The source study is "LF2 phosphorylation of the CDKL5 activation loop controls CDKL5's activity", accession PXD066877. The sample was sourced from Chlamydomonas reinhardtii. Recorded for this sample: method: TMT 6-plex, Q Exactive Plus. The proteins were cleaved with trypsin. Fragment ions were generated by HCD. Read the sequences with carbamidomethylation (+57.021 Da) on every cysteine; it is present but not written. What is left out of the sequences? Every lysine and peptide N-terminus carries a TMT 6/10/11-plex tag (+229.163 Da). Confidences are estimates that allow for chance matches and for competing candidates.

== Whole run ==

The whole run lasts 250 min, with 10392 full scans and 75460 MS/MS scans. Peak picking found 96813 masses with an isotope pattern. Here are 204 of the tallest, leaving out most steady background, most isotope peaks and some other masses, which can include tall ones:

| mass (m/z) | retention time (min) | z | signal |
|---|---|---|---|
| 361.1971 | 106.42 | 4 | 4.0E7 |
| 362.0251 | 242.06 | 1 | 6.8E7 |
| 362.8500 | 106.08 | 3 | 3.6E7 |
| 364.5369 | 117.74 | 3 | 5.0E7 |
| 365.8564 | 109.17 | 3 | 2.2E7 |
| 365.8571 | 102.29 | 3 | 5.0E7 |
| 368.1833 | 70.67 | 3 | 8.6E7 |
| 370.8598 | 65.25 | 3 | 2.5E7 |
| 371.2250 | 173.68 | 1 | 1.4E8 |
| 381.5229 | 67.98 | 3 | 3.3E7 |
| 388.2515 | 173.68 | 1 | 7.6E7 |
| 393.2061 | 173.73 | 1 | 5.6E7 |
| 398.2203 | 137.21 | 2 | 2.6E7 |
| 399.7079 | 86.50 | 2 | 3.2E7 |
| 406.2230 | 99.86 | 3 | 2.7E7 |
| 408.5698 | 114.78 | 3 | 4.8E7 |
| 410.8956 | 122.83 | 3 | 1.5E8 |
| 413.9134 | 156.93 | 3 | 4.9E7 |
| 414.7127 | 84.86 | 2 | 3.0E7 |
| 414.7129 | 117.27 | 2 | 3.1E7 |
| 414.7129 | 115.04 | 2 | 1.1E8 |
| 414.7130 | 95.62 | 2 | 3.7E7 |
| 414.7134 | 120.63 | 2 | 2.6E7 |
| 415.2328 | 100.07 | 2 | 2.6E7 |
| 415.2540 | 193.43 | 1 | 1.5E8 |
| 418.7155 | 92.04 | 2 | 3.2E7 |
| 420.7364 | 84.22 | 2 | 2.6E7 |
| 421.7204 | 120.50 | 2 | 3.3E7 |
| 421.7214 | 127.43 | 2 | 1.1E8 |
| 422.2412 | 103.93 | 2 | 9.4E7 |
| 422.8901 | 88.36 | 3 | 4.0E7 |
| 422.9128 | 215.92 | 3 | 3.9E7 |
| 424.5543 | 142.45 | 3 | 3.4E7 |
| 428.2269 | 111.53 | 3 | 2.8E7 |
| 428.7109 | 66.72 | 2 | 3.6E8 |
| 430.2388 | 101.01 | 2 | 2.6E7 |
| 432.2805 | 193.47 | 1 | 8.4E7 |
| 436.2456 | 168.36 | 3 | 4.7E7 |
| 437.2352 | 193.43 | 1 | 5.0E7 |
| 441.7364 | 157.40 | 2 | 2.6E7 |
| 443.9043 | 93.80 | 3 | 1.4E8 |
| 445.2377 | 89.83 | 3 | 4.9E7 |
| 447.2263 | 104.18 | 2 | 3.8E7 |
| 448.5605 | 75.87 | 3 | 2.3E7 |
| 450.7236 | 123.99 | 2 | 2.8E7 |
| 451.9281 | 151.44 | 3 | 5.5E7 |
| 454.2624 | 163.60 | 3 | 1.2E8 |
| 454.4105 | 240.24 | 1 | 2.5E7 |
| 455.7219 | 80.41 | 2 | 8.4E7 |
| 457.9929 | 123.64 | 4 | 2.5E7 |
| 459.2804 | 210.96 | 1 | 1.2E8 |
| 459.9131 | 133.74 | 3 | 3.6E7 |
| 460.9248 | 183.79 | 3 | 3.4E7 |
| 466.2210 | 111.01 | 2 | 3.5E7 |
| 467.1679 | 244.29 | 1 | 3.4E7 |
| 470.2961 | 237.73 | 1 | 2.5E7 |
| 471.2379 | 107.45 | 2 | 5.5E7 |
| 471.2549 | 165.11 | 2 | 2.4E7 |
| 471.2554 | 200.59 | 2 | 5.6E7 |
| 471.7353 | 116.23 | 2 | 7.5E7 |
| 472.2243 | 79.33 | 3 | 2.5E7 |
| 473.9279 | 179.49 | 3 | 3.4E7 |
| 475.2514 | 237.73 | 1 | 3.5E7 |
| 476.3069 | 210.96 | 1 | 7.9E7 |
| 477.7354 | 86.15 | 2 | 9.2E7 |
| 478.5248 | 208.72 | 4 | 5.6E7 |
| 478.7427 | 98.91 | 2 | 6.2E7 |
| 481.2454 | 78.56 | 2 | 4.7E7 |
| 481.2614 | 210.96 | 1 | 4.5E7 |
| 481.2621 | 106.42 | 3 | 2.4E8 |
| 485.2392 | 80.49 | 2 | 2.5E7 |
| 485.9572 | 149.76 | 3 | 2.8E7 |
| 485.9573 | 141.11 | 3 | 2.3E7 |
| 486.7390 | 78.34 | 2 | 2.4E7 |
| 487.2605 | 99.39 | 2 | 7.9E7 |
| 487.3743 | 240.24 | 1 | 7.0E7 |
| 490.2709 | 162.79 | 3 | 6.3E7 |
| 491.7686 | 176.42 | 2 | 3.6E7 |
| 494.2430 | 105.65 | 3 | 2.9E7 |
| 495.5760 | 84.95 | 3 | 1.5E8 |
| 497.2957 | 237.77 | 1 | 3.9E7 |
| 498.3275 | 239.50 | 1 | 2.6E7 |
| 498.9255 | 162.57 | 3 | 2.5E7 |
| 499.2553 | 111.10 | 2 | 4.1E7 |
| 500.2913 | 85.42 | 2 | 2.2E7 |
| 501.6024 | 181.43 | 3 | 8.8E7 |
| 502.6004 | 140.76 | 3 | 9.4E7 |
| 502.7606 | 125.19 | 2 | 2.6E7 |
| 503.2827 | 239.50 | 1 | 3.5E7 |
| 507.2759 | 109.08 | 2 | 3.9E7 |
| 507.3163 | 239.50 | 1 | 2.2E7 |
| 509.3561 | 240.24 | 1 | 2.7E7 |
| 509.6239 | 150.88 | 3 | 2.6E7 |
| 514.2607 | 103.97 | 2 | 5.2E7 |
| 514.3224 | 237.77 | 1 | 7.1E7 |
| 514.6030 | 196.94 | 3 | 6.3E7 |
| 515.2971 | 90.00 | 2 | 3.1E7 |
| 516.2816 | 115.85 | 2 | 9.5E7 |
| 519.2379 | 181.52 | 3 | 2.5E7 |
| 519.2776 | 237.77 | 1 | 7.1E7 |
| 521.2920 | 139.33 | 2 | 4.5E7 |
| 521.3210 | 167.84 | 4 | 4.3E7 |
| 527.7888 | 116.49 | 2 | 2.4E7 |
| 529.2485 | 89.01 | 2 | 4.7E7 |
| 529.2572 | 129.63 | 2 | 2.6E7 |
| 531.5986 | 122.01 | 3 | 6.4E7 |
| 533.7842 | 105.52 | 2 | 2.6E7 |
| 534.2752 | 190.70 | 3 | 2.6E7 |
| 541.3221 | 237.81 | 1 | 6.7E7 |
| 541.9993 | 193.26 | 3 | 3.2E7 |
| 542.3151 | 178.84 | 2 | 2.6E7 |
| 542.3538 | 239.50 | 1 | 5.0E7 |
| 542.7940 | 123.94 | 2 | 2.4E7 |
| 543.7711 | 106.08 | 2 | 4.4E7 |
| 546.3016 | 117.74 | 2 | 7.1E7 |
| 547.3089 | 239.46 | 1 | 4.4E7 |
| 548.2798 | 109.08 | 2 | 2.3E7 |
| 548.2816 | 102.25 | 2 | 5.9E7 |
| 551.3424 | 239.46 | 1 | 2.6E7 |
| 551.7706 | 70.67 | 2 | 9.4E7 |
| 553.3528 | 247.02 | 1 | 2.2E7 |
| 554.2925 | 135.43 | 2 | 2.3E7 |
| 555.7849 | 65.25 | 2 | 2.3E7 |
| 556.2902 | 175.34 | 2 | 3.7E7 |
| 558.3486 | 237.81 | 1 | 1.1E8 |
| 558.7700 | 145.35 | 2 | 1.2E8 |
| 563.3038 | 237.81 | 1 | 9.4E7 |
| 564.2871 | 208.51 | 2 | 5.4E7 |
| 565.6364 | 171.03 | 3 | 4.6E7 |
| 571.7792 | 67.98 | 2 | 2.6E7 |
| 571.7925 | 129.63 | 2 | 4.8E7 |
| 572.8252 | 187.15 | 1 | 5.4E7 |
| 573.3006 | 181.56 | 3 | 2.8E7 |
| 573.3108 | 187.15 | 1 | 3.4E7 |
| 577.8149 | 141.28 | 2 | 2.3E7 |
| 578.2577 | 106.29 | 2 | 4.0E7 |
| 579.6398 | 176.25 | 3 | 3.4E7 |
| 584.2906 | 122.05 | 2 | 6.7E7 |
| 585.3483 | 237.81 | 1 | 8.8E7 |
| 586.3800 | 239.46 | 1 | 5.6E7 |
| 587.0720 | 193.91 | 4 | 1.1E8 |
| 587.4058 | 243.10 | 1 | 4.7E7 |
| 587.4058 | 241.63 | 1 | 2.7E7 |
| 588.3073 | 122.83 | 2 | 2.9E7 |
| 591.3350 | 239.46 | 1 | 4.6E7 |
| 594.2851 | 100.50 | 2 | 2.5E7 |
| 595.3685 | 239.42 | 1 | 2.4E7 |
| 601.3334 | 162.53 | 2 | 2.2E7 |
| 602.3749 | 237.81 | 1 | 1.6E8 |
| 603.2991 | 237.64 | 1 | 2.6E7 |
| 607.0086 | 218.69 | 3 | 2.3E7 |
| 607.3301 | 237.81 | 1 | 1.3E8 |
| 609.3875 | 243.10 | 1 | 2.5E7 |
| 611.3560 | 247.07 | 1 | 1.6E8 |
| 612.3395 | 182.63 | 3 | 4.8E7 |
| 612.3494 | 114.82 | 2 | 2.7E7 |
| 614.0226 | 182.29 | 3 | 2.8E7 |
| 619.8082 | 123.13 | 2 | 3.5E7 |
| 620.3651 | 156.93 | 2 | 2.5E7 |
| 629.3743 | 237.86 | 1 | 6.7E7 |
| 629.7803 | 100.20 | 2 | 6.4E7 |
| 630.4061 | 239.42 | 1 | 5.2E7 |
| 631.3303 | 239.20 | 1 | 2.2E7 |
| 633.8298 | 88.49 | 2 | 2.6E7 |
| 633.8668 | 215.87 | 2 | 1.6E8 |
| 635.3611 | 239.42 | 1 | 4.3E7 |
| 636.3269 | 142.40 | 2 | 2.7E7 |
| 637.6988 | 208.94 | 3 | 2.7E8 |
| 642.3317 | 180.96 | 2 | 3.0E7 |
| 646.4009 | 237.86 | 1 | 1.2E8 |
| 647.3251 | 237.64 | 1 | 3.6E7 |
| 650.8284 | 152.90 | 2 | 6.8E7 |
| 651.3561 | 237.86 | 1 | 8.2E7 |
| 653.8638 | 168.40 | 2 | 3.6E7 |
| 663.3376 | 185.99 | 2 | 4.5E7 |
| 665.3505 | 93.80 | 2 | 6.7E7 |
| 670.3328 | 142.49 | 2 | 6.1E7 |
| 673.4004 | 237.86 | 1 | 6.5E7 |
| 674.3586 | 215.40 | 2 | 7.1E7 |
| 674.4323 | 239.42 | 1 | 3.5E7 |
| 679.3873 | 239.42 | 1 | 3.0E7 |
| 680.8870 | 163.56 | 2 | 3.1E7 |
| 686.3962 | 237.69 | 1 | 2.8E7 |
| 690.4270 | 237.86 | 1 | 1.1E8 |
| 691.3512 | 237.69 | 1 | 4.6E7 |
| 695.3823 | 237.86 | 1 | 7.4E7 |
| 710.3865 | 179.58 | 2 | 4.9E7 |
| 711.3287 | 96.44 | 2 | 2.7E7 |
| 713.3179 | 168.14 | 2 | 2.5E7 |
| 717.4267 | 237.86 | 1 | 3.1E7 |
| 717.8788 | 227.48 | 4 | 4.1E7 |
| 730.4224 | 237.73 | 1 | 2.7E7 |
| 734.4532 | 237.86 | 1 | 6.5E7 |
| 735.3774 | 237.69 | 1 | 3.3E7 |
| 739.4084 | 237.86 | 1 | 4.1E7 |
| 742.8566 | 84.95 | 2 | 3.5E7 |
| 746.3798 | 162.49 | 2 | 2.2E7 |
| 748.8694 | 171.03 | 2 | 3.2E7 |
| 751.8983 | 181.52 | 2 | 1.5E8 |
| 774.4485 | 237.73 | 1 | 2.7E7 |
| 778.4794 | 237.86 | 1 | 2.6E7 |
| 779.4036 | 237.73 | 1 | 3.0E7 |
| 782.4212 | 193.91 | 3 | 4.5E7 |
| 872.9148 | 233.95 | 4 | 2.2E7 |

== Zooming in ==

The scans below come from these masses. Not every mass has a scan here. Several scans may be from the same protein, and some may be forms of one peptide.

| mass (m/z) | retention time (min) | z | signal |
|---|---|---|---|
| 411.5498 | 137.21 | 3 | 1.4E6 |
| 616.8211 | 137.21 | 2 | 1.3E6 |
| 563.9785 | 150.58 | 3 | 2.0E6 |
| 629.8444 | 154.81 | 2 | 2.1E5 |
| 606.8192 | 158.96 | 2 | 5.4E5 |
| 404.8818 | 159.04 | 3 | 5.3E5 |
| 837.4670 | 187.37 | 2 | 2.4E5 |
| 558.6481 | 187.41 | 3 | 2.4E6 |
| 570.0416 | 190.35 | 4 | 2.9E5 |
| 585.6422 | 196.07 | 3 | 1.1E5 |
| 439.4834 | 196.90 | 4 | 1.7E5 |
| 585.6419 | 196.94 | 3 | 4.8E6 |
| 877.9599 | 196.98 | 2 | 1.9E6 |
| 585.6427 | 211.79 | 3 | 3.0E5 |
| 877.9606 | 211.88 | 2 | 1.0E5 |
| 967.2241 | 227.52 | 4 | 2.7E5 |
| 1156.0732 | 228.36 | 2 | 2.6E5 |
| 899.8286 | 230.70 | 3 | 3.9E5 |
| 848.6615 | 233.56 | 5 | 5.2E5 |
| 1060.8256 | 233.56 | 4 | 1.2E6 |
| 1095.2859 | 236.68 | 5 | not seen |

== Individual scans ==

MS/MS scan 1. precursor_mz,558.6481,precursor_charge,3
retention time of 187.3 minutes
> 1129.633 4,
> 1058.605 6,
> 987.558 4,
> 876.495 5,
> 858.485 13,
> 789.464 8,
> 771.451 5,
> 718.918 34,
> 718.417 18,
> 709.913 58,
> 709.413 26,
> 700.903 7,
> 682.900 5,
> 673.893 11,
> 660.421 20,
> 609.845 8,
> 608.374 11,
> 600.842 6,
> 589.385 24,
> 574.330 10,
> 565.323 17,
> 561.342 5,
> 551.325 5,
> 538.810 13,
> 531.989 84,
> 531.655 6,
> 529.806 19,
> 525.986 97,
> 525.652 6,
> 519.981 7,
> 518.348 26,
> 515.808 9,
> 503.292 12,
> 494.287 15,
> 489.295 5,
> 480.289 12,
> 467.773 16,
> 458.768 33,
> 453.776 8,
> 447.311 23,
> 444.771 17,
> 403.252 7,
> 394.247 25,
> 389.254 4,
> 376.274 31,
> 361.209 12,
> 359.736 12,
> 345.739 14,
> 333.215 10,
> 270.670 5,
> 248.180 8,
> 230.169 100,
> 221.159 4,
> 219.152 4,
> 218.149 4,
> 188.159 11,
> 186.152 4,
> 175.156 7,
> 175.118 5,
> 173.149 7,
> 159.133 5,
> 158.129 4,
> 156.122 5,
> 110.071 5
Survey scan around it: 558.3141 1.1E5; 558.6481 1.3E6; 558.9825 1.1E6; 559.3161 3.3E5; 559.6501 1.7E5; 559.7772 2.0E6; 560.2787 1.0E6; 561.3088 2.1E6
Peak identities:
y1 +K 376.274
y2 +A 447.311
y3 +A 518.348
y4 +A 589.385
y5 +A 660.421
y6 +E 789.464
b1 +M 361.209
b2++ +K 359.736
y6-H2O 771.451
y7-H3PO4 858.485
y8-H3PO4++ 608.374
b3-H3PO4++ 394.247
b4-H3PO4++ 458.768
b5-H3PO4 987.558
b5-H3PO4++ 494.287
b6-H3PO4 1058.605
b6-H3PO4++ 529.806
b7-H3PO4 1129.633
b7-H3PO4++ 565.323
b8-H3PO4++ 600.842
a1 333.215
p-H3PO4+++ 525.986
cleaved tag 230.169
Call: MKS(ph)EAAAAK (confident, 99%)
From: Uncharacterized protein (CHLRE_10g458600v5, A0A2K3DBQ1)

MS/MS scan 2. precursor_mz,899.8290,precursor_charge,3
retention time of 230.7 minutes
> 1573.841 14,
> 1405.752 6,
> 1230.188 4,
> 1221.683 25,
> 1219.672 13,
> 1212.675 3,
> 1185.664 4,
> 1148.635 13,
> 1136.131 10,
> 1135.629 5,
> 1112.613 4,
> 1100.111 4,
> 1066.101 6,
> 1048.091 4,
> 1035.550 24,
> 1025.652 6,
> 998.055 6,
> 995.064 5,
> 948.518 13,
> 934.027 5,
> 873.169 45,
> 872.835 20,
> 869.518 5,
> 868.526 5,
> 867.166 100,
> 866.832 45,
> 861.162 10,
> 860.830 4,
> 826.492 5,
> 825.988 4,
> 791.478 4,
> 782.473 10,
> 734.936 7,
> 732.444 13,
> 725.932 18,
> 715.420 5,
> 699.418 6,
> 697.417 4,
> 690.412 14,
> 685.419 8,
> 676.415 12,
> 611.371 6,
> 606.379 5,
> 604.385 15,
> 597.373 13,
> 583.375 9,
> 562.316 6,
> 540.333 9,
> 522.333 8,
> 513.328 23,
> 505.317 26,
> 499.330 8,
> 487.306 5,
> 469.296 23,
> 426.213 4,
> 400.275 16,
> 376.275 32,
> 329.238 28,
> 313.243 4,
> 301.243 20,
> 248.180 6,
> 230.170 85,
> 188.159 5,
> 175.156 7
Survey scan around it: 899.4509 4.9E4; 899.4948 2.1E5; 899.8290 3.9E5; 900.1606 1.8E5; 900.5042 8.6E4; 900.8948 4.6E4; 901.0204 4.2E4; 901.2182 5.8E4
Peak identities:
y1 +K 376.275
y2 +E 505.317
y3 +V 604.385
y4 +Q 732.444
y6 +SE 948.518
y7 +S 1035.550
y8 +L 1148.635
y9 +A 1219.672
y10 +W 1405.752
y12 +PA 1573.841
b1 +V 329.238
b2 +A 400.275
b7++ 562.316
y2-H2O 487.306
y4-NH3 715.420
y17-H3PO4++ 1100.111
y18-H3PO4++ 1135.629
b3-H3PO4 469.296
b4-H3PO4 540.333
b5-H3PO4 611.371
b7-H3PO4 1025.652
b7-H3PO4++ 513.328
b9-H3PO4++ 597.373
b10-H3PO4++ 690.412
b11-H3PO4++ 725.932
b12-H3PO4++ 782.473
b13-H3PO4++ 825.988
b15-H3PO4++ 934.027
b16-H3PO4++ 998.055
a1 301.243
p-H3PO4+++ 866.832
internal-PAWA 426.213
internal-AGKP 583.375
cleaved tag 230.170
b13-H3PO4++ iso1 826.492
p-H3PO4+++ iso1 867.166
y18-H3PO4++ iso1 1136.131
Call: VAS(ph)AAGKPAWALSSEQVEK picked at isotope +1 (confident, 99%)
From: Uncharacterized protein (CHLRE_10g458600v5, A0A2K3DBQ1)

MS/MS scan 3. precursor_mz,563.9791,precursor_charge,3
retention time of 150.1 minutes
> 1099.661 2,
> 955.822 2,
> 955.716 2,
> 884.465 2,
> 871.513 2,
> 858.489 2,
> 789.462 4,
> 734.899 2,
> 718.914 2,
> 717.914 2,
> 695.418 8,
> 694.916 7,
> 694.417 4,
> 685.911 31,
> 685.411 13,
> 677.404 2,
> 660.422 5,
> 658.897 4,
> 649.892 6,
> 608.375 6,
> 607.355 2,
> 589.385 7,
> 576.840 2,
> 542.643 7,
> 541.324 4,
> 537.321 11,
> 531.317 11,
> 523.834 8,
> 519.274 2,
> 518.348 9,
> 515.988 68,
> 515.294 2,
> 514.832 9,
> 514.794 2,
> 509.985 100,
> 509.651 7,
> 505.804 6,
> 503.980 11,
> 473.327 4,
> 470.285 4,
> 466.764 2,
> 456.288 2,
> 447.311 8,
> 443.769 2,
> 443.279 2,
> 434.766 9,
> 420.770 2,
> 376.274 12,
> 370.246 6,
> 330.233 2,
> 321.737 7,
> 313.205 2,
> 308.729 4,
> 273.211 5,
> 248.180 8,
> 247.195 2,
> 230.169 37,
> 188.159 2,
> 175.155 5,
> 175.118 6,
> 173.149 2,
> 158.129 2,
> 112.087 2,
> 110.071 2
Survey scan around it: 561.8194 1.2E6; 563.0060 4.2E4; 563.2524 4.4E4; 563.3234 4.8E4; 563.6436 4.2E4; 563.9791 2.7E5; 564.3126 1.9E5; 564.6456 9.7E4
Compared with scan 1, this peptide measures about 15.99 Da heavier. Recurring here: that scan's y1, y2, y3, y4, y5 and y6.
Peak identities:
y1 +K 376.274
y2 +A 447.311
y3 +A 518.348
y4 +A 589.385
y5 +A 660.422
y6 +E 789.462
y7-H3PO4 858.489
y8-H3PO4++ 608.375
b4-H3PO4++ 466.764
p-H3PO4+++ 531.317
p-CH4SO+++ 542.643
cleaved tag 230.169
Call: M(ox)KS(ph)EAAAAK (fairly confident, 90%)
From: Uncharacterized protein (CHLRE_10g458600v5, A0A2K3DBQ1)

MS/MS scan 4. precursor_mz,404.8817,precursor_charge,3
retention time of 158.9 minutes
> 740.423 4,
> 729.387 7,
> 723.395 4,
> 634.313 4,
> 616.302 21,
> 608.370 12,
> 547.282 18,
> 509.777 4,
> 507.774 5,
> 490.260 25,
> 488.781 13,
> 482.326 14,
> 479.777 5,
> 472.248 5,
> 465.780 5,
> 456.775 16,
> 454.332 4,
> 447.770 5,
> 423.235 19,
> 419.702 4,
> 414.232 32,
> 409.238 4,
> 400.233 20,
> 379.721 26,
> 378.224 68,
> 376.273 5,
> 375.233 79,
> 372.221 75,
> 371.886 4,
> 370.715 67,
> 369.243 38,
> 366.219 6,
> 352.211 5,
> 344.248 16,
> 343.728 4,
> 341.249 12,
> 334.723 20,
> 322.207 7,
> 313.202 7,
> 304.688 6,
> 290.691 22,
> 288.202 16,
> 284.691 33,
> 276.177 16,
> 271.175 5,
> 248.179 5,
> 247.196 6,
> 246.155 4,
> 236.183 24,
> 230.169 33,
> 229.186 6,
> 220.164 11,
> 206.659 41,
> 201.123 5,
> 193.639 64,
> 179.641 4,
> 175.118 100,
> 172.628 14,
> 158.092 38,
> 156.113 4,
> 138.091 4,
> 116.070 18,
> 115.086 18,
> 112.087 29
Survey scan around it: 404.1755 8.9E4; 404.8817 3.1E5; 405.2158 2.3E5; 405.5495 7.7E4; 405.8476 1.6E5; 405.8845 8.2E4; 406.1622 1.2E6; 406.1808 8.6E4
Peak identities:
y1 +R 175.118
y2 +L 288.202
y3 +S 375.233
y4 +D 490.260
y5 +G 547.282
b1++ +R 193.639
b5++ 419.702
y1-NH3 158.092
y2-NH3 271.175
y4-H2O 472.248
y6-H3PO4 616.302
y7-H3PO4 729.387
b2-NH3 482.326
b3-H3PO4++ 284.691
b4-H3PO4++ 313.202
b5-H3PO4 740.423
b5-H3PO4++ 370.715
b6-H3PO4++ 414.232
p-H3PO4+++ 372.221
internal-SL 201.123
imm(R-NH3) 112.087
cleaved tag 230.169
Call: RLS(ph)GDSLR (confident, 99%)
From: Protein kinase domain-containing protein (CHLRE_13g566450v5, A0A2K3CZC6)

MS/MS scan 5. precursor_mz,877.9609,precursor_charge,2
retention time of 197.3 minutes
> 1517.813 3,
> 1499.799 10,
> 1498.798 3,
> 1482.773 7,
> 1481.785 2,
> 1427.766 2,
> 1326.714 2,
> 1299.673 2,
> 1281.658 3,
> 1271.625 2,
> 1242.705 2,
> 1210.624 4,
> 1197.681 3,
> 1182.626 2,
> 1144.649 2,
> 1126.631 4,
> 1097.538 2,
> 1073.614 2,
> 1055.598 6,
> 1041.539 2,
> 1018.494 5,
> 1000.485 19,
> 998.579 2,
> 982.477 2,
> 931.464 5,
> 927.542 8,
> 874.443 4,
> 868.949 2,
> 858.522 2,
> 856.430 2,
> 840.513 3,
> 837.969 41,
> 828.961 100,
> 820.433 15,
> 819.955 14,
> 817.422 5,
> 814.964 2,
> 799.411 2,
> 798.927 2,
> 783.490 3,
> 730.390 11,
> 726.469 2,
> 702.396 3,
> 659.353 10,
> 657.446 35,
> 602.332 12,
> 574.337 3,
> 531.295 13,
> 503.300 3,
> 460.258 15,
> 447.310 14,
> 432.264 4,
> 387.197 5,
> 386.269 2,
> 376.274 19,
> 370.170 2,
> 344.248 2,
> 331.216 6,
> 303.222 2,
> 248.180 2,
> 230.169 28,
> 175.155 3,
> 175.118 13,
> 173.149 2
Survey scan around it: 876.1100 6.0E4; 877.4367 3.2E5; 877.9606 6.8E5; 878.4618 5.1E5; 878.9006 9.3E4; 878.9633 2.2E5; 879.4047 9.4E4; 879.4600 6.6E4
Peak identities:
y1 +K 376.274
y2 +A 447.310
y4 +PL 657.446
b1 +T 331.216
b2 +E 460.258
b3 +A 531.295
b4 +A 602.332
b5 +G 659.353
b6 +A 730.390
b7 +S 817.422
b8 +G 874.443
b9 +G 931.464
y5-H3PO4 726.469
y6-H3PO4 783.490
y7-H3PO4 840.513
y8-H3PO4 927.542
y9-H3PO4 998.579
y10-H3PO4 1055.598
y11-H3PO4 1126.631
y12-H3PO4 1197.681
y13-H3PO4 1326.714
b7-H2O 799.411
b8-H2O 856.430
b10-H3PO4 1000.485
b11-H3PO4 1097.538
b12-H3PO4 1210.624
b13-H3PO4 1281.658
a1 303.222
a2 432.264
a3 503.300
a4 574.337
a6 702.396
p-H3PO4++ 828.961
p-H2O++ 868.949
cleaved tag 230.169
Call: TEAAGASGGS(ph)PLAK (confident, 99%)
From: Uncharacterized protein (CHLRE_10g458600v5, A0A2K3DBQ1)

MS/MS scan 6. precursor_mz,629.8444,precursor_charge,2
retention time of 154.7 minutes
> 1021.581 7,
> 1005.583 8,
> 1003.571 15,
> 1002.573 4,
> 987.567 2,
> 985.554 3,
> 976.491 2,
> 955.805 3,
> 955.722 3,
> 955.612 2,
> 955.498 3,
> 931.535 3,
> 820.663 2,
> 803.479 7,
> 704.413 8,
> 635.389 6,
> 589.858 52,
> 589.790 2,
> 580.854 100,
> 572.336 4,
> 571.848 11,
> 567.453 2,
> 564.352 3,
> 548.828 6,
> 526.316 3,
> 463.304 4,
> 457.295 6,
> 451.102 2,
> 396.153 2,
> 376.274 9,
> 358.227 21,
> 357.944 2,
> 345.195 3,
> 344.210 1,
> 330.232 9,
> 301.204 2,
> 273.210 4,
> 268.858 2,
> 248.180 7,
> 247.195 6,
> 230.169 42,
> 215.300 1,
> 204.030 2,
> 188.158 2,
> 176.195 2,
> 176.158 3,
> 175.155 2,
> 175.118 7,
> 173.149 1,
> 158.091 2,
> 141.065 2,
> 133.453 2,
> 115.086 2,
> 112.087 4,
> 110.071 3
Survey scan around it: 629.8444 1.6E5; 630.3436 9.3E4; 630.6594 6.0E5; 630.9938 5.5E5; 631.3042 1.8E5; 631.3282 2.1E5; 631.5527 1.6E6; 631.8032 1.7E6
Peak identities:
y1 +K 376.274
y2 +S 463.304
y3 +T 564.352
y4 +A 635.389
b1 +Q 358.227
b2 +V 457.295
y5-H3PO4 704.413
y6-H3PO4 803.479
b3-H3PO4 526.316
a1 330.232
p-H3PO4++ 580.854
cleaved tag 230.169
Call: QVS(ph)ATSK (confident, 99%)
From: Uncharacterized protein (CHLRE_10g458600v5, A0A2K3DBQ1)

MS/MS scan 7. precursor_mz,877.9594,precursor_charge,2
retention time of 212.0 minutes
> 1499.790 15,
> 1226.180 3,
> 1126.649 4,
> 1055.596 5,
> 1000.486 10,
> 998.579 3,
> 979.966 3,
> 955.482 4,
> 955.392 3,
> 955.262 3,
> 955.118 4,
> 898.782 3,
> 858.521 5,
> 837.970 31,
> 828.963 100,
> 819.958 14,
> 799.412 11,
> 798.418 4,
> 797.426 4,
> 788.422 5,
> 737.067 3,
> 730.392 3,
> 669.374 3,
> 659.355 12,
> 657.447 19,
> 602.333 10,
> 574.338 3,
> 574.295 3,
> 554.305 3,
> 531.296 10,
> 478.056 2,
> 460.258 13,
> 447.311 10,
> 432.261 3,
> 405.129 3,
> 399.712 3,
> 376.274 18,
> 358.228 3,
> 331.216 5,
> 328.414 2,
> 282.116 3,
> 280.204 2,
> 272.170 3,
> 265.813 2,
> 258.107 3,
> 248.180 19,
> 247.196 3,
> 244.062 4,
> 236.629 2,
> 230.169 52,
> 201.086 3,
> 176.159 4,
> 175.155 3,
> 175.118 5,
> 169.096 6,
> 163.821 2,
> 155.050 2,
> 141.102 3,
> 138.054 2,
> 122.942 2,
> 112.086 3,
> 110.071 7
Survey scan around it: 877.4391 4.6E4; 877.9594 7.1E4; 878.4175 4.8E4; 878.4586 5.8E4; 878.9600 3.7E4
The same precursor as scan 5, but 15 min later. A modification may sit on another residue here, which would move the fragments between the two sites. Recurring here: scan 5's b2, b3, b4, b5, b6, y1, y2 and y4.
Peak identities:
y1 +K 376.274
y2 +A 447.311
y4 +PL 657.447
y7 +GGS 858.521
b1 +T 331.216
b2 +E 460.258
b3 +A 531.296
b4 +A 602.333
b5 +G 659.355
b6 +A 730.392
y9-H3PO4 998.579
y10-H3PO4 1055.596
b7-H3PO4 799.412
b10-H3PO4 1000.486
a2 432.261
a4 574.338
p-H3PO4++ 828.963
internal-EA 201.086
cleaved tag 230.169
Call: TEAAGAS(ph)GGSPLAK (fairly confident, 95%)
From: Uncharacterized protein (CHLRE_10g458600v5, A0A2K3DBQ1)

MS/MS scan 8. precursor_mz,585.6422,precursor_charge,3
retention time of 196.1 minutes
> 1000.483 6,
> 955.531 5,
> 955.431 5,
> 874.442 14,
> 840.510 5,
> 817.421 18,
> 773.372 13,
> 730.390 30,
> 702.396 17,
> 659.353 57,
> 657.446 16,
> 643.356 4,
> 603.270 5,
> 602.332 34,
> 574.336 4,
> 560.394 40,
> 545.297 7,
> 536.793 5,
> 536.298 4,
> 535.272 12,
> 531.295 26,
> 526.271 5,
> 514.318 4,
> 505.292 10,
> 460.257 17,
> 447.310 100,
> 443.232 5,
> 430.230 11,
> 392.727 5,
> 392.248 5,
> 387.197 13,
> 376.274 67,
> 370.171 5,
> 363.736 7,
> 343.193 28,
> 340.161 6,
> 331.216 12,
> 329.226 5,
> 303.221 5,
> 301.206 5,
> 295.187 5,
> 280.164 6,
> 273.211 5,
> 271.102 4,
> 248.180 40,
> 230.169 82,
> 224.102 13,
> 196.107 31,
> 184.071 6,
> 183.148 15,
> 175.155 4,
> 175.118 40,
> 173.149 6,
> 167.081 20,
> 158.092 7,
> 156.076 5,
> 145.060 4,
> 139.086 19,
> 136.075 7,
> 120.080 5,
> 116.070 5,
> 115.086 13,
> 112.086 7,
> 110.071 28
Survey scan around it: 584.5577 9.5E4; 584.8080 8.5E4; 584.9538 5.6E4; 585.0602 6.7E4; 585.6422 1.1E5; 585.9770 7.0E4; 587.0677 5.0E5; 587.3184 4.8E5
The same neutral mass as scan 7, at another charge, but 16 min earlier. A modification may sit on another residue here, which would move the fragments between the two sites. Recurring here: scan 7's b2, b3, b4, b5, b6, y1, y2 and y4.
Peak identities:
y1 +K 376.274
y2 +A 447.310
y3 +L 560.394
y4 +P 657.446
y4++ 329.226
b1 +T 331.216
b2 +E 460.257
b3 +A 531.295
b4 +A 602.332
b5 +G 659.353
b6 +A 730.390
b7 +S 817.421
b8 +G 874.442
y5-H3PO4++ 363.736
y6-H3PO4++ 392.248
y7-H3PO4 840.510
b10-H3PO4 1000.483
a1 303.221
a4 574.336
a6 702.396
internal-SG 145.060
cleaved tag 230.169
Call: TEAAGASGGS(ph)PLAK (confident, 99%)
From: Uncharacterized protein (CHLRE_10g458600v5, A0A2K3DBQ1)

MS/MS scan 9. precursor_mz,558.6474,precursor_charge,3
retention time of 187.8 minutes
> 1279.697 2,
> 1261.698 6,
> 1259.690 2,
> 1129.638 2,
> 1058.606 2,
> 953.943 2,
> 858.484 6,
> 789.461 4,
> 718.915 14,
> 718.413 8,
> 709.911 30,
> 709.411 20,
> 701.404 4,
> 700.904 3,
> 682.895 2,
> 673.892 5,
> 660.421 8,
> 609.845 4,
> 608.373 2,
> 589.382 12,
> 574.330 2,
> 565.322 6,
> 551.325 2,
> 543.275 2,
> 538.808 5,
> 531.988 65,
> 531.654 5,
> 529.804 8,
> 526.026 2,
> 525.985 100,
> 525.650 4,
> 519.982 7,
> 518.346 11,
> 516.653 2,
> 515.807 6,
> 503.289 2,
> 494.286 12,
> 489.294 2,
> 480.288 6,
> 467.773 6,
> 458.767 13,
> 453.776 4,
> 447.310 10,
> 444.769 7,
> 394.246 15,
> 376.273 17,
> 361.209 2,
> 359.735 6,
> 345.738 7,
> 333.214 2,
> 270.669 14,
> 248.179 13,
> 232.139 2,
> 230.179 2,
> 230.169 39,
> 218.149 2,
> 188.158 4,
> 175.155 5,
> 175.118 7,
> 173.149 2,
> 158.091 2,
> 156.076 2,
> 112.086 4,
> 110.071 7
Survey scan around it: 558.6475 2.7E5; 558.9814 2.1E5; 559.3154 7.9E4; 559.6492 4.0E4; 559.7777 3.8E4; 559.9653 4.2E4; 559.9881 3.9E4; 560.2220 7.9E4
The same precursor as scan 1. The peaks in common include scan 1's b1, b2++, y1, y2, y3, y4, y5 and y6.
Peak identities:
y1 +K 376.273
y2 +A 447.310
y3 +A 518.346
y4 +A 589.382
y5 +A 660.421
y6 +E 789.461
b1 +M 361.209
b2++ +K 359.735
b5++ +S(ph)EA 543.275
y7-H3PO4 858.484
y8-H3PO4++ 608.373
b3-H3PO4++ 394.246
b4-H3PO4++ 458.767
b5-H3PO4++ 494.286
b6-H3PO4 1058.606
b6-H3PO4++ 529.804
b7-H3PO4 1129.638
b7-H3PO4++ 565.322
a1 333.214
p-H3PO4+++ 525.985
cleaved tag 230.169
Call: MKS(ph)EAAAAK (confident, 99%)
From: Uncharacterized protein (CHLRE_10g458600v5, A0A2K3DBQ1)

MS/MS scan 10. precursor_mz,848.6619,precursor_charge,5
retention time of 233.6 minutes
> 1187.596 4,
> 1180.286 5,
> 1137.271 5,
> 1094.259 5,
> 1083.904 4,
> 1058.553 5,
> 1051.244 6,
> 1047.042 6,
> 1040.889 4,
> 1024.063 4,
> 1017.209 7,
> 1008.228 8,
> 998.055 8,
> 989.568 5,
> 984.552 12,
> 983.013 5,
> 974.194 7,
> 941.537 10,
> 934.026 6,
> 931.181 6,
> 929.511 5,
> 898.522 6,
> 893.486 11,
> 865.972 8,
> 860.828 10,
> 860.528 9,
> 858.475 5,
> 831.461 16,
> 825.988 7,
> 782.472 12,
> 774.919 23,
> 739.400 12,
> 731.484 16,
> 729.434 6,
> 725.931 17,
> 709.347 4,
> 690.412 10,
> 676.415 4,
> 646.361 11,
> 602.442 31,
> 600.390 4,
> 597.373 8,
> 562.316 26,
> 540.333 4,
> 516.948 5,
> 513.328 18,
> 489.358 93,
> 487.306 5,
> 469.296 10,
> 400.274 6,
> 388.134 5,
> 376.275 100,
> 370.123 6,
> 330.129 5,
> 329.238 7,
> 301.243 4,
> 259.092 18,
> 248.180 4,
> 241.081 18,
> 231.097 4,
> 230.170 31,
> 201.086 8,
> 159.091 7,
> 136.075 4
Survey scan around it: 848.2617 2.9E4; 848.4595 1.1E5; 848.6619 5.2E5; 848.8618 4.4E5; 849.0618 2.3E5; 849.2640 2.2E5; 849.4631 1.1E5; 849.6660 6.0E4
Peak identities:
y1 +K 376.275
y2 +L 489.358
y3 +L 602.442
y4 +E 731.484
y5 +E 860.528
y6 +E 989.568
y13++ 1024.063
b1 +V 329.238
b2 +A 400.274
b5 +S(ph)AA 709.347
b7++ +GK 562.316
b9++ +PA 646.361
b10++ +W 739.400
b11++ +A 774.919
b12++ +L 831.461
b15++ +SSE 983.013
b16++ +Q 1047.042
b19+++ +VEK 893.486
b20+++ +L 931.181
b21+++ +E 974.194
b22+++ +E 1017.209
b23+++ +A 1040.889
b24+++ +E 1083.904
b3-H3PO4 469.296
b4-H3PO4 540.333
b7-H3PO4++ 513.328
b9-H3PO4++ 597.373
b10-H3PO4++ 690.412
b11-H3PO4++ 725.931
b12-H3PO4++ 782.472
b13-H3PO4++ 825.988
b13-H2O++ 865.972
b15-H3PO4++ 934.026
b16-H3PO4++ 998.055
a1 301.243
internal-EA 201.086
internal-EE-CO 231.097
internal-EE-H2O 241.081
internal-EE 259.092
internal-EEA 330.129
internal-EEE-H2O 370.123
internal-EEE 388.134
internal-EK 487.306
internal-EKL 600.390
internal-EKLE 729.434
imm(W) 159.091
cleaved tag 230.170
Call: VAS(ph)AAGKPAWALSSEQVEKLEEAEEEELLK picked at isotope +1 (confident, 99%)
From: Uncharacterized protein (CHLRE_10g458600v5, A0A2K3DBQ1)

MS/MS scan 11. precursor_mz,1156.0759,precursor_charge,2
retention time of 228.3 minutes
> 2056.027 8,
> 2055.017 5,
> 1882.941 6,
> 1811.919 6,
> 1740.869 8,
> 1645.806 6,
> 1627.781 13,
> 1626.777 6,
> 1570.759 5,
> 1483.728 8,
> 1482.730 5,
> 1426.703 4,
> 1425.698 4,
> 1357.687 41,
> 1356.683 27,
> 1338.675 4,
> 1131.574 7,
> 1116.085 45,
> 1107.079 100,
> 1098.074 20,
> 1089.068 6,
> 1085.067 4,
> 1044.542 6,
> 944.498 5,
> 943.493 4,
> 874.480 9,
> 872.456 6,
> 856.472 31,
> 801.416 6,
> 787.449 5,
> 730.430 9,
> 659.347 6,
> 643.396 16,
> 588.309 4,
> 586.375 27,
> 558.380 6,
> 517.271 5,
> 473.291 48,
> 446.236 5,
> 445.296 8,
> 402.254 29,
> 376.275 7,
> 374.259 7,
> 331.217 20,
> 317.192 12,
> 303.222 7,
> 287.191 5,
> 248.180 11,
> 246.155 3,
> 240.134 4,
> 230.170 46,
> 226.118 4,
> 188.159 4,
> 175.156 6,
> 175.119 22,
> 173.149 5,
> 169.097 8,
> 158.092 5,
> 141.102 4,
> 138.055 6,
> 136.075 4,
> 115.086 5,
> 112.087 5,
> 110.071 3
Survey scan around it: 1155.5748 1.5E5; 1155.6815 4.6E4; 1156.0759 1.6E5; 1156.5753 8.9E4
Peak identities:
y1 +R 175.119
y2 +A 246.155
y3 +A 317.192
y4 +E 446.236
y5 +A 517.271
y6 +A 588.309
y7 +A 659.347
y9 +AA 801.416
y10 +A 872.456
y11 +A 943.493
y12 +T 1044.542
y13 +S 1131.574
y15 +PQ 1356.683
b1 +T 331.217
b2 +A 402.254
b3 +A 473.291
b4 +L 586.375
b5 +G 643.396
b6 +S 730.430
b7 +G 787.449
y1-NH3 158.092
y15-H2O 1338.675
y16-H3PO4 1425.698
y17-H3PO4 1482.730
y19-H3PO4 1626.777
b8-H3PO4 856.472
a1 303.222
a2 374.259
a3 445.296
a4 558.380
internal-PQ 226.118
imm(R-NH3) 112.087
cleaved tag 230.170
y11 iso1 944.498
y15 iso1 1357.687
y16-H3PO4 iso1 1426.703
y17-H3PO4 iso1 1483.728
y19-H3PO4 iso1 1627.781
Call: TAALGSGS(ph)PQSTAAAAAAAEAAR picked at isotope +1 (confident, 98%)
From: Uncharacterized protein (CHLRE_10g458600v5, A0A2K3DBQ1)

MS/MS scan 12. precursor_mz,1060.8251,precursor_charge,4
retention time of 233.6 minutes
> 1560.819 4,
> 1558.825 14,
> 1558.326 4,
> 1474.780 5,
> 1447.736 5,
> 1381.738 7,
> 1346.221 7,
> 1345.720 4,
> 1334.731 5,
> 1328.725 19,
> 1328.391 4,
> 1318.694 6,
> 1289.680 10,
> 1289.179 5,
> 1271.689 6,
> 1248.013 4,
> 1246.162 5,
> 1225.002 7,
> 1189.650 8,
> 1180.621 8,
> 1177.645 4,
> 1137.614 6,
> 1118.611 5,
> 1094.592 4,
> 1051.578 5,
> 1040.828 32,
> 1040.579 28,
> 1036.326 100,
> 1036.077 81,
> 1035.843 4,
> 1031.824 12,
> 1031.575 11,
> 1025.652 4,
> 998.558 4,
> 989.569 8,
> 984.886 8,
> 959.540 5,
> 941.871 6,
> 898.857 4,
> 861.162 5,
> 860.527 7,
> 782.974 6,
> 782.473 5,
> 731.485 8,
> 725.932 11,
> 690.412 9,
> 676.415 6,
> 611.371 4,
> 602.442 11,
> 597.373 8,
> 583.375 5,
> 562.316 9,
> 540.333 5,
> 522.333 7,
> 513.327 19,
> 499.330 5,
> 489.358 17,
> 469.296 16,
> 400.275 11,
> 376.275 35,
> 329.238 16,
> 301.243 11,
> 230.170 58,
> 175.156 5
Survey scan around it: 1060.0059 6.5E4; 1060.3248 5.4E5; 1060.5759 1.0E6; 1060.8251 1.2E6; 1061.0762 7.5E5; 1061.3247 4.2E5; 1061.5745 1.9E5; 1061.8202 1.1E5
Peak identities:
y1 +K 376.275
y2 +L 489.358
y3 +L 602.442
y4 +E 731.485
y5 +E 860.527
y6 +E 989.569
y7 +E 1118.611
y8 +A 1189.650
y9 +E 1318.694
y10 +E 1447.736
y11 +L 1560.819
y12++ +K 959.540
y18++ 1289.179
y19++ +L 1345.720
y23++ 1558.326
b1 +V 329.238
b2 +A 400.275
b7++ 562.316
b3-H3PO4 469.296
b4-H3PO4 540.333
b5-H3PO4 611.371
b7-H3PO4 1025.652
b7-H3PO4++ 513.327
b9-H3PO4++ 597.373
b10-H3PO4++ 690.412
b11-H3PO4++ 725.932
b12-H3PO4++ 782.473
a1 301.243
internal-AGKP 583.375
cleaved tag 230.170
b12-H3PO4++ iso1 782.974
y18++ iso1 1289.680
y19++ iso1 1346.221
y23++ iso1 1558.825
Call: VAS(ph)AAGKPAWALSSEQVEKLEEAEEEELLK picked at isotope +2 (fairly confident, 95%)
From: Uncharacterized protein (CHLRE_10g458600v5, A0A2K3DBQ1)

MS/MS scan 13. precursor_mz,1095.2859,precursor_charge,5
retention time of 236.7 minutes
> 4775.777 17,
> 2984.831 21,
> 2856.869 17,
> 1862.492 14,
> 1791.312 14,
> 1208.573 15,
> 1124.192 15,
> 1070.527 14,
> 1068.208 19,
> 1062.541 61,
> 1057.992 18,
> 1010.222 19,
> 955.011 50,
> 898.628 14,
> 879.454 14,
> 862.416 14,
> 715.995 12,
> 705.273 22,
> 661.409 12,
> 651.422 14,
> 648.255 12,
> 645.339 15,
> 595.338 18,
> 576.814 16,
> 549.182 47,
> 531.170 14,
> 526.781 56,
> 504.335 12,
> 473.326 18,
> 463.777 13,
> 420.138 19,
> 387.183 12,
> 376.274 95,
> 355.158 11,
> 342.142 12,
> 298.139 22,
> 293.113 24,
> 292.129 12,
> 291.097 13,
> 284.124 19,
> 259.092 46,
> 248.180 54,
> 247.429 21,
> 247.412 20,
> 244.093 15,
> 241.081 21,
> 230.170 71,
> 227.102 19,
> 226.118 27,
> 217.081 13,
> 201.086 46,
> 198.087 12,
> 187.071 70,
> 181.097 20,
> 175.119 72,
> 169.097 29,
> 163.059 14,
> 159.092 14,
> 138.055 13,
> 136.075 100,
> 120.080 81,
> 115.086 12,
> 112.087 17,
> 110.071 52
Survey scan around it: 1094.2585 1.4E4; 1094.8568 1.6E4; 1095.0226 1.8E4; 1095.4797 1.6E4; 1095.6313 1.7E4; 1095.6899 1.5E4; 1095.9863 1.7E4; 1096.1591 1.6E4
Peak identities: -
Call: no confident match

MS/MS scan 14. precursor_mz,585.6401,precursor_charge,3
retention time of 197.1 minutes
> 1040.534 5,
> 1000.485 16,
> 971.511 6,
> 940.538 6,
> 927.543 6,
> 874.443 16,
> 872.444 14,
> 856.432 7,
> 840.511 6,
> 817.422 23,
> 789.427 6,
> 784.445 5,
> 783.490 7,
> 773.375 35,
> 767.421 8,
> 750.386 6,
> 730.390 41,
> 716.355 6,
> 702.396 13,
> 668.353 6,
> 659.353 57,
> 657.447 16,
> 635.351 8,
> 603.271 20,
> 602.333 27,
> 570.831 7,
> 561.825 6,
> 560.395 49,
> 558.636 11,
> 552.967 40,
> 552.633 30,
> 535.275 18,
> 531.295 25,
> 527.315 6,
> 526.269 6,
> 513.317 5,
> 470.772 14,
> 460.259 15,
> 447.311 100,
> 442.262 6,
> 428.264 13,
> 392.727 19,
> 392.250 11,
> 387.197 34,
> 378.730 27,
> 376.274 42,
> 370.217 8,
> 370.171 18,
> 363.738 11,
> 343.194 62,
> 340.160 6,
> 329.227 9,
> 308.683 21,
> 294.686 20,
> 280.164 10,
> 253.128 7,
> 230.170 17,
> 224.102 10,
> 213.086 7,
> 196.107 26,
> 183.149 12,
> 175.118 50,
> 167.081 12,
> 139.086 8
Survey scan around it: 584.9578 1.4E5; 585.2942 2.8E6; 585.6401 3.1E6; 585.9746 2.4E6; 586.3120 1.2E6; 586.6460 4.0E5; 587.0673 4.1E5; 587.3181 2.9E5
The same neutral mass as scan 7, at another charge, but 15 min earlier. A modification may sit on another residue here, which would move the fragments between the two sites. Recurring here: scan 7's b2, b3, b4, b5, b6, y1, y2 and y4.
Peak identities:
y1 +K 376.274
y2 +A 447.311
y3 +L 560.395
y4 +P 657.447
y4++ 329.227
b2 +TE 460.259
b3 +A 531.295
b4 +A 602.333
b5 +G 659.353
b6 +A 730.390
b7 +S 817.422
b8 +G 874.443
y5-H3PO4++ 363.738
y6-H3PO4 783.490
y6-H3PO4++ 392.250
y7-H3PO4 840.511
y8-H3PO4 927.543
b8-H2O 856.432
b10-H3PO4 1000.485
a6 702.396
a7 789.427
cleaved tag 230.170
Call: TEAAGASGGS(ph)PLAK (confident, 99%)
From: Uncharacterized protein (CHLRE_10g458600v5, A0A2K3DBQ1)

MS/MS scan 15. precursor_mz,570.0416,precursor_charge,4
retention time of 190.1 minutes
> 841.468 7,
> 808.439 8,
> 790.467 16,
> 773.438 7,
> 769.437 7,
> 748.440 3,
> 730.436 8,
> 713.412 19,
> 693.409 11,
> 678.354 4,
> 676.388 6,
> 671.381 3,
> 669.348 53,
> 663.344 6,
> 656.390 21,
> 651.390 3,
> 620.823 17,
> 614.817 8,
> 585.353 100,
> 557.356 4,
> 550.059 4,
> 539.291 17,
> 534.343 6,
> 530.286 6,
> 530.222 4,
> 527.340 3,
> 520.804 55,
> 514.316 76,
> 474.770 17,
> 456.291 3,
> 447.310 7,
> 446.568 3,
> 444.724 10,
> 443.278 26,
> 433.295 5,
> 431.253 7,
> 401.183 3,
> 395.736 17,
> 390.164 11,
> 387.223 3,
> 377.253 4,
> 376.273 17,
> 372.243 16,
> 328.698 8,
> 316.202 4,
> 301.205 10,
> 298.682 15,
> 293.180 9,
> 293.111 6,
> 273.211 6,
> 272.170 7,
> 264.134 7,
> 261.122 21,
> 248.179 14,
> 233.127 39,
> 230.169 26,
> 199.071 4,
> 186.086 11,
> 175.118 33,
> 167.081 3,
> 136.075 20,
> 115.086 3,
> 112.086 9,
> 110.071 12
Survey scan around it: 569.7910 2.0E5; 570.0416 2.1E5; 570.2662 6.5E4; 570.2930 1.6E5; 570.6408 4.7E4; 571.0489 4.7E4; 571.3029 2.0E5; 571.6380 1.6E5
Peak identities:
y1 +R 175.118
y4 +PVR 527.340
y7++ +PPS(ph) 444.724
b1 +A 301.205
b2 +A 372.243
b3 +A 443.278
b4 +A 514.316
b5 +A 585.353
b6 +A 656.390
b7 +G 713.412
b8 +Q 841.468
y5-H3PO4++ 298.682
y6-H3PO4 693.409
y7-H3PO4 790.467
y7-H3PO4++ 395.736
y8-H3PO4++ 431.253
y9-H3PO4++ 474.770
y10-H3PO4++ 539.291
y11-H3PO4++ 620.823
y12-H3PO4++ 669.348
a1 273.211
a5 557.356
internal-GQ 186.086
internal-PY-CO 233.127
internal-PY 261.122
internal-YE 293.111
internal-PYE 390.164
imm(R-NH3) 112.086
imm(Y) 136.075
cleaved tag 230.169
Call: AAAAAAGQPYESAPPS(ph)PVRR picked at isotope +1 (fairly confident, 90%)
From: Uncharacterized protein (CHLRE_06g275950v5, A0A2K3DNN1)

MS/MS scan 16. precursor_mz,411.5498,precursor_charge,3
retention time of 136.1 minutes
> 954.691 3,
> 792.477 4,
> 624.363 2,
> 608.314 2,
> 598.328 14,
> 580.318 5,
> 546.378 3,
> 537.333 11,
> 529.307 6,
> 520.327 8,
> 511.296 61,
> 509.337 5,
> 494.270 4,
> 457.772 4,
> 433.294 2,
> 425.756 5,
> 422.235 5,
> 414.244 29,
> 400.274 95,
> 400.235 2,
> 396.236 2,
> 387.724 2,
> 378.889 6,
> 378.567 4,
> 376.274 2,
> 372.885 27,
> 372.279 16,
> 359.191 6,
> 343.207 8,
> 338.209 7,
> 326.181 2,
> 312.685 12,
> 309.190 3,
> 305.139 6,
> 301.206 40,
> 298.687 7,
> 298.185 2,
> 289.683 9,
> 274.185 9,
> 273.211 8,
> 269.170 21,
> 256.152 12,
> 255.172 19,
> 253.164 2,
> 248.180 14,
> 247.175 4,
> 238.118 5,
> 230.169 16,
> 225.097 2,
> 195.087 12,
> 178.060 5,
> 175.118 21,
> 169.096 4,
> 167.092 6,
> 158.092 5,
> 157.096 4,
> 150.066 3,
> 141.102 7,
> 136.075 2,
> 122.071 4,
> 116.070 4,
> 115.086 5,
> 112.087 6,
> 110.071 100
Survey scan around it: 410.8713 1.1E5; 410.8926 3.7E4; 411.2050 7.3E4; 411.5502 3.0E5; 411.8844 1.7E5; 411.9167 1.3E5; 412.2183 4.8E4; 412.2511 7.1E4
Peak identities:
y1 +R 175.118
y2 +V 274.185
y5++ +PAS(ph) 305.139
b1 +A 301.206
b2 +V 400.274
b3 +H 537.333
b3++ 269.170
b4 +S 624.363
b4++ 312.685
y1-NH3 158.092
y3-H3PO4 343.207
y4-H3PO4 414.244
y5-H3PO4 511.296
y5-H3PO4++ 256.152
y6-H3PO4 598.328
b6-H2O++ 387.724
a1 273.211
a2 372.279
a3 509.337
p-H3PO4+++ 378.889
internal-PA-CO 141.102
internal-PA 169.096
internal-HS 225.097
imm(H) 110.071
imm(R-NH3) 112.087
cleaved tag 230.169
Call: AVHSPAS(ph)VR (confident, 99%)
From: Uncharacterized protein (CHLRE_10g458600v5, A0A2K3DBQ1)

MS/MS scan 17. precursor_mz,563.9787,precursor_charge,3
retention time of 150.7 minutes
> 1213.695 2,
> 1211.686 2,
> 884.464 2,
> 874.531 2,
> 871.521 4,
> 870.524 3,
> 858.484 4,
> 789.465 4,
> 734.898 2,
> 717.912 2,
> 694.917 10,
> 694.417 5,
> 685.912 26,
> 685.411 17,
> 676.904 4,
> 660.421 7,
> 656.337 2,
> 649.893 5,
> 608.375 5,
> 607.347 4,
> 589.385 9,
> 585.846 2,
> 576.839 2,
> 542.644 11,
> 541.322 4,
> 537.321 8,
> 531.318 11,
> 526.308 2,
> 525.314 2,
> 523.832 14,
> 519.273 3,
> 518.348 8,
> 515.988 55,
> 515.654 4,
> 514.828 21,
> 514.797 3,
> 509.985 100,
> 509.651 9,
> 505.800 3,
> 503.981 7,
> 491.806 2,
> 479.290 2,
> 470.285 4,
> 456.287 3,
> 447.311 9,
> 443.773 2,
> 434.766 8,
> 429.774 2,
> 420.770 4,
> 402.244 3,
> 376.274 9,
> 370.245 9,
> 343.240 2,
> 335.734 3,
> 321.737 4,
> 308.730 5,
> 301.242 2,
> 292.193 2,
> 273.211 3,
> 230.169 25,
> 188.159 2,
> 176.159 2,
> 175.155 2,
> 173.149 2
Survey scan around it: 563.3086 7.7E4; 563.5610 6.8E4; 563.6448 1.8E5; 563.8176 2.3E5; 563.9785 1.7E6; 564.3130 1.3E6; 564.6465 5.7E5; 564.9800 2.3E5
The same precursor as scan 3. The peaks in common include that scan's y1, y2, y3, y4, y5 and y6.
Peak identities:
y1 +K 376.274
y2 +A 447.311
y3 +A 518.348
y4 +A 589.385
y5 +A 660.421
y6 +E 789.465
y7-H3PO4 858.484
y8-H3PO4++ 608.375
b3-H3PO4++ 402.244
p-H3PO4+++ 531.318
p-CH4SO+++ 542.644
cleaved tag 230.169
Call: M(ox)KS(ph)EAAAAK (fairly confident, 90%)
From: Uncharacterized protein (CHLRE_10g458600v5, A0A2K3DBQ1)

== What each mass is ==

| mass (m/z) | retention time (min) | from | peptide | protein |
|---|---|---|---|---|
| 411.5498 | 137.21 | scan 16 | AVHSPAS(ph)VR | Uncharacterized protein (A0A2K3DBQ1) |
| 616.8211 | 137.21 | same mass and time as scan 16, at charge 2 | AVHSPAS(ph)VR | Uncharacterized protein (A0A2K3DBQ1) |
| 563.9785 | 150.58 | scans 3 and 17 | M(ox)KS(ph)EAAAAK | Uncharacterized protein (A0A2K3DBQ1) |
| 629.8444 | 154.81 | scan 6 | QVS(ph)ATSK | Uncharacterized protein (A0A2K3DBQ1) |
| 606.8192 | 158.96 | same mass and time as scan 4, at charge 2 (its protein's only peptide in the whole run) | RLS(ph)GDSLR | Protein kinase domain-containing protein (A0A2K3CZC6) (rests on one peptide) |
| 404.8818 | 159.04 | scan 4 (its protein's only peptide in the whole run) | RLS(ph)GDSLR | Protein kinase domain-containing protein (A0A2K3CZC6) (rests on one peptide) |
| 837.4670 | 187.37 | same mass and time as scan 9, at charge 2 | MKS(ph)EAAAAK | Uncharacterized protein (A0A2K3DBQ1) |
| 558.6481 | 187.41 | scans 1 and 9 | MKS(ph)EAAAAK | Uncharacterized protein (A0A2K3DBQ1) |
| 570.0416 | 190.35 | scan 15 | AAAAAAGQPYESAPPS(ph)PVRR picked at isotope +1 | Uncharacterized protein (A0A2K3DNN1) |
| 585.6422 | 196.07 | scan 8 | TEAAGASGGS(ph)PLAK | Uncharacterized protein (A0A2K3DBQ1) |
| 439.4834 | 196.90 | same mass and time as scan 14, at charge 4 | TEAAGASGGS(ph)PLAK | Uncharacterized protein (A0A2K3DBQ1) |
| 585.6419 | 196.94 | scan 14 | TEAAGASGGS(ph)PLAK | Uncharacterized protein (A0A2K3DBQ1) |
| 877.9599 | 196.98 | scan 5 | TEAAGASGGS(ph)PLAK | Uncharacterized protein (A0A2K3DBQ1) |
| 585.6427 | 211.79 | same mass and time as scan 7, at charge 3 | TEAAGAS(ph)GGSPLAK | Uncharacterized protein (A0A2K3DBQ1) |
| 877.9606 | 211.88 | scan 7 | TEAAGAS(ph)GGSPLAK | Uncharacterized protein (A0A2K3DBQ1) |
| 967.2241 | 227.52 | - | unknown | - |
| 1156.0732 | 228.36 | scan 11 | TAALGSGS(ph)PQSTAAAAAAAEAAR picked at isotope +1 | Uncharacterized protein (A0A2K3DBQ1) |
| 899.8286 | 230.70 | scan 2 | VAS(ph)AAGKPAWALSSEQVEK picked at isotope +1 | Uncharacterized protein (A0A2K3DBQ1) |
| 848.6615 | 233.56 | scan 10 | VAS(ph)AAGKPAWALSSEQVEKLEEAEEEELLK picked at isotope +1 | Uncharacterized protein (A0A2K3DBQ1) |
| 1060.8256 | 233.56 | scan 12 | VAS(ph)AAGKPAWALSSEQVEKLEEAEEEELLK picked at isotope +2 | Uncharacterized protein (A0A2K3DBQ1) |
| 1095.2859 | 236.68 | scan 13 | unknown | - |

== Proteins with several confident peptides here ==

- Scans 1, 2, 3, 5, 6, 7, 8, 9, 10, 11, 12, 14, 16 and 17: 7 peptides of Uncharacterized protein (CHLRE_10g458600v5, A0A2K3DBQ1). These scans cover residues 49-55, 128-150, 244-273, 372-380, 429-437 and 443-456 of its 458 residues.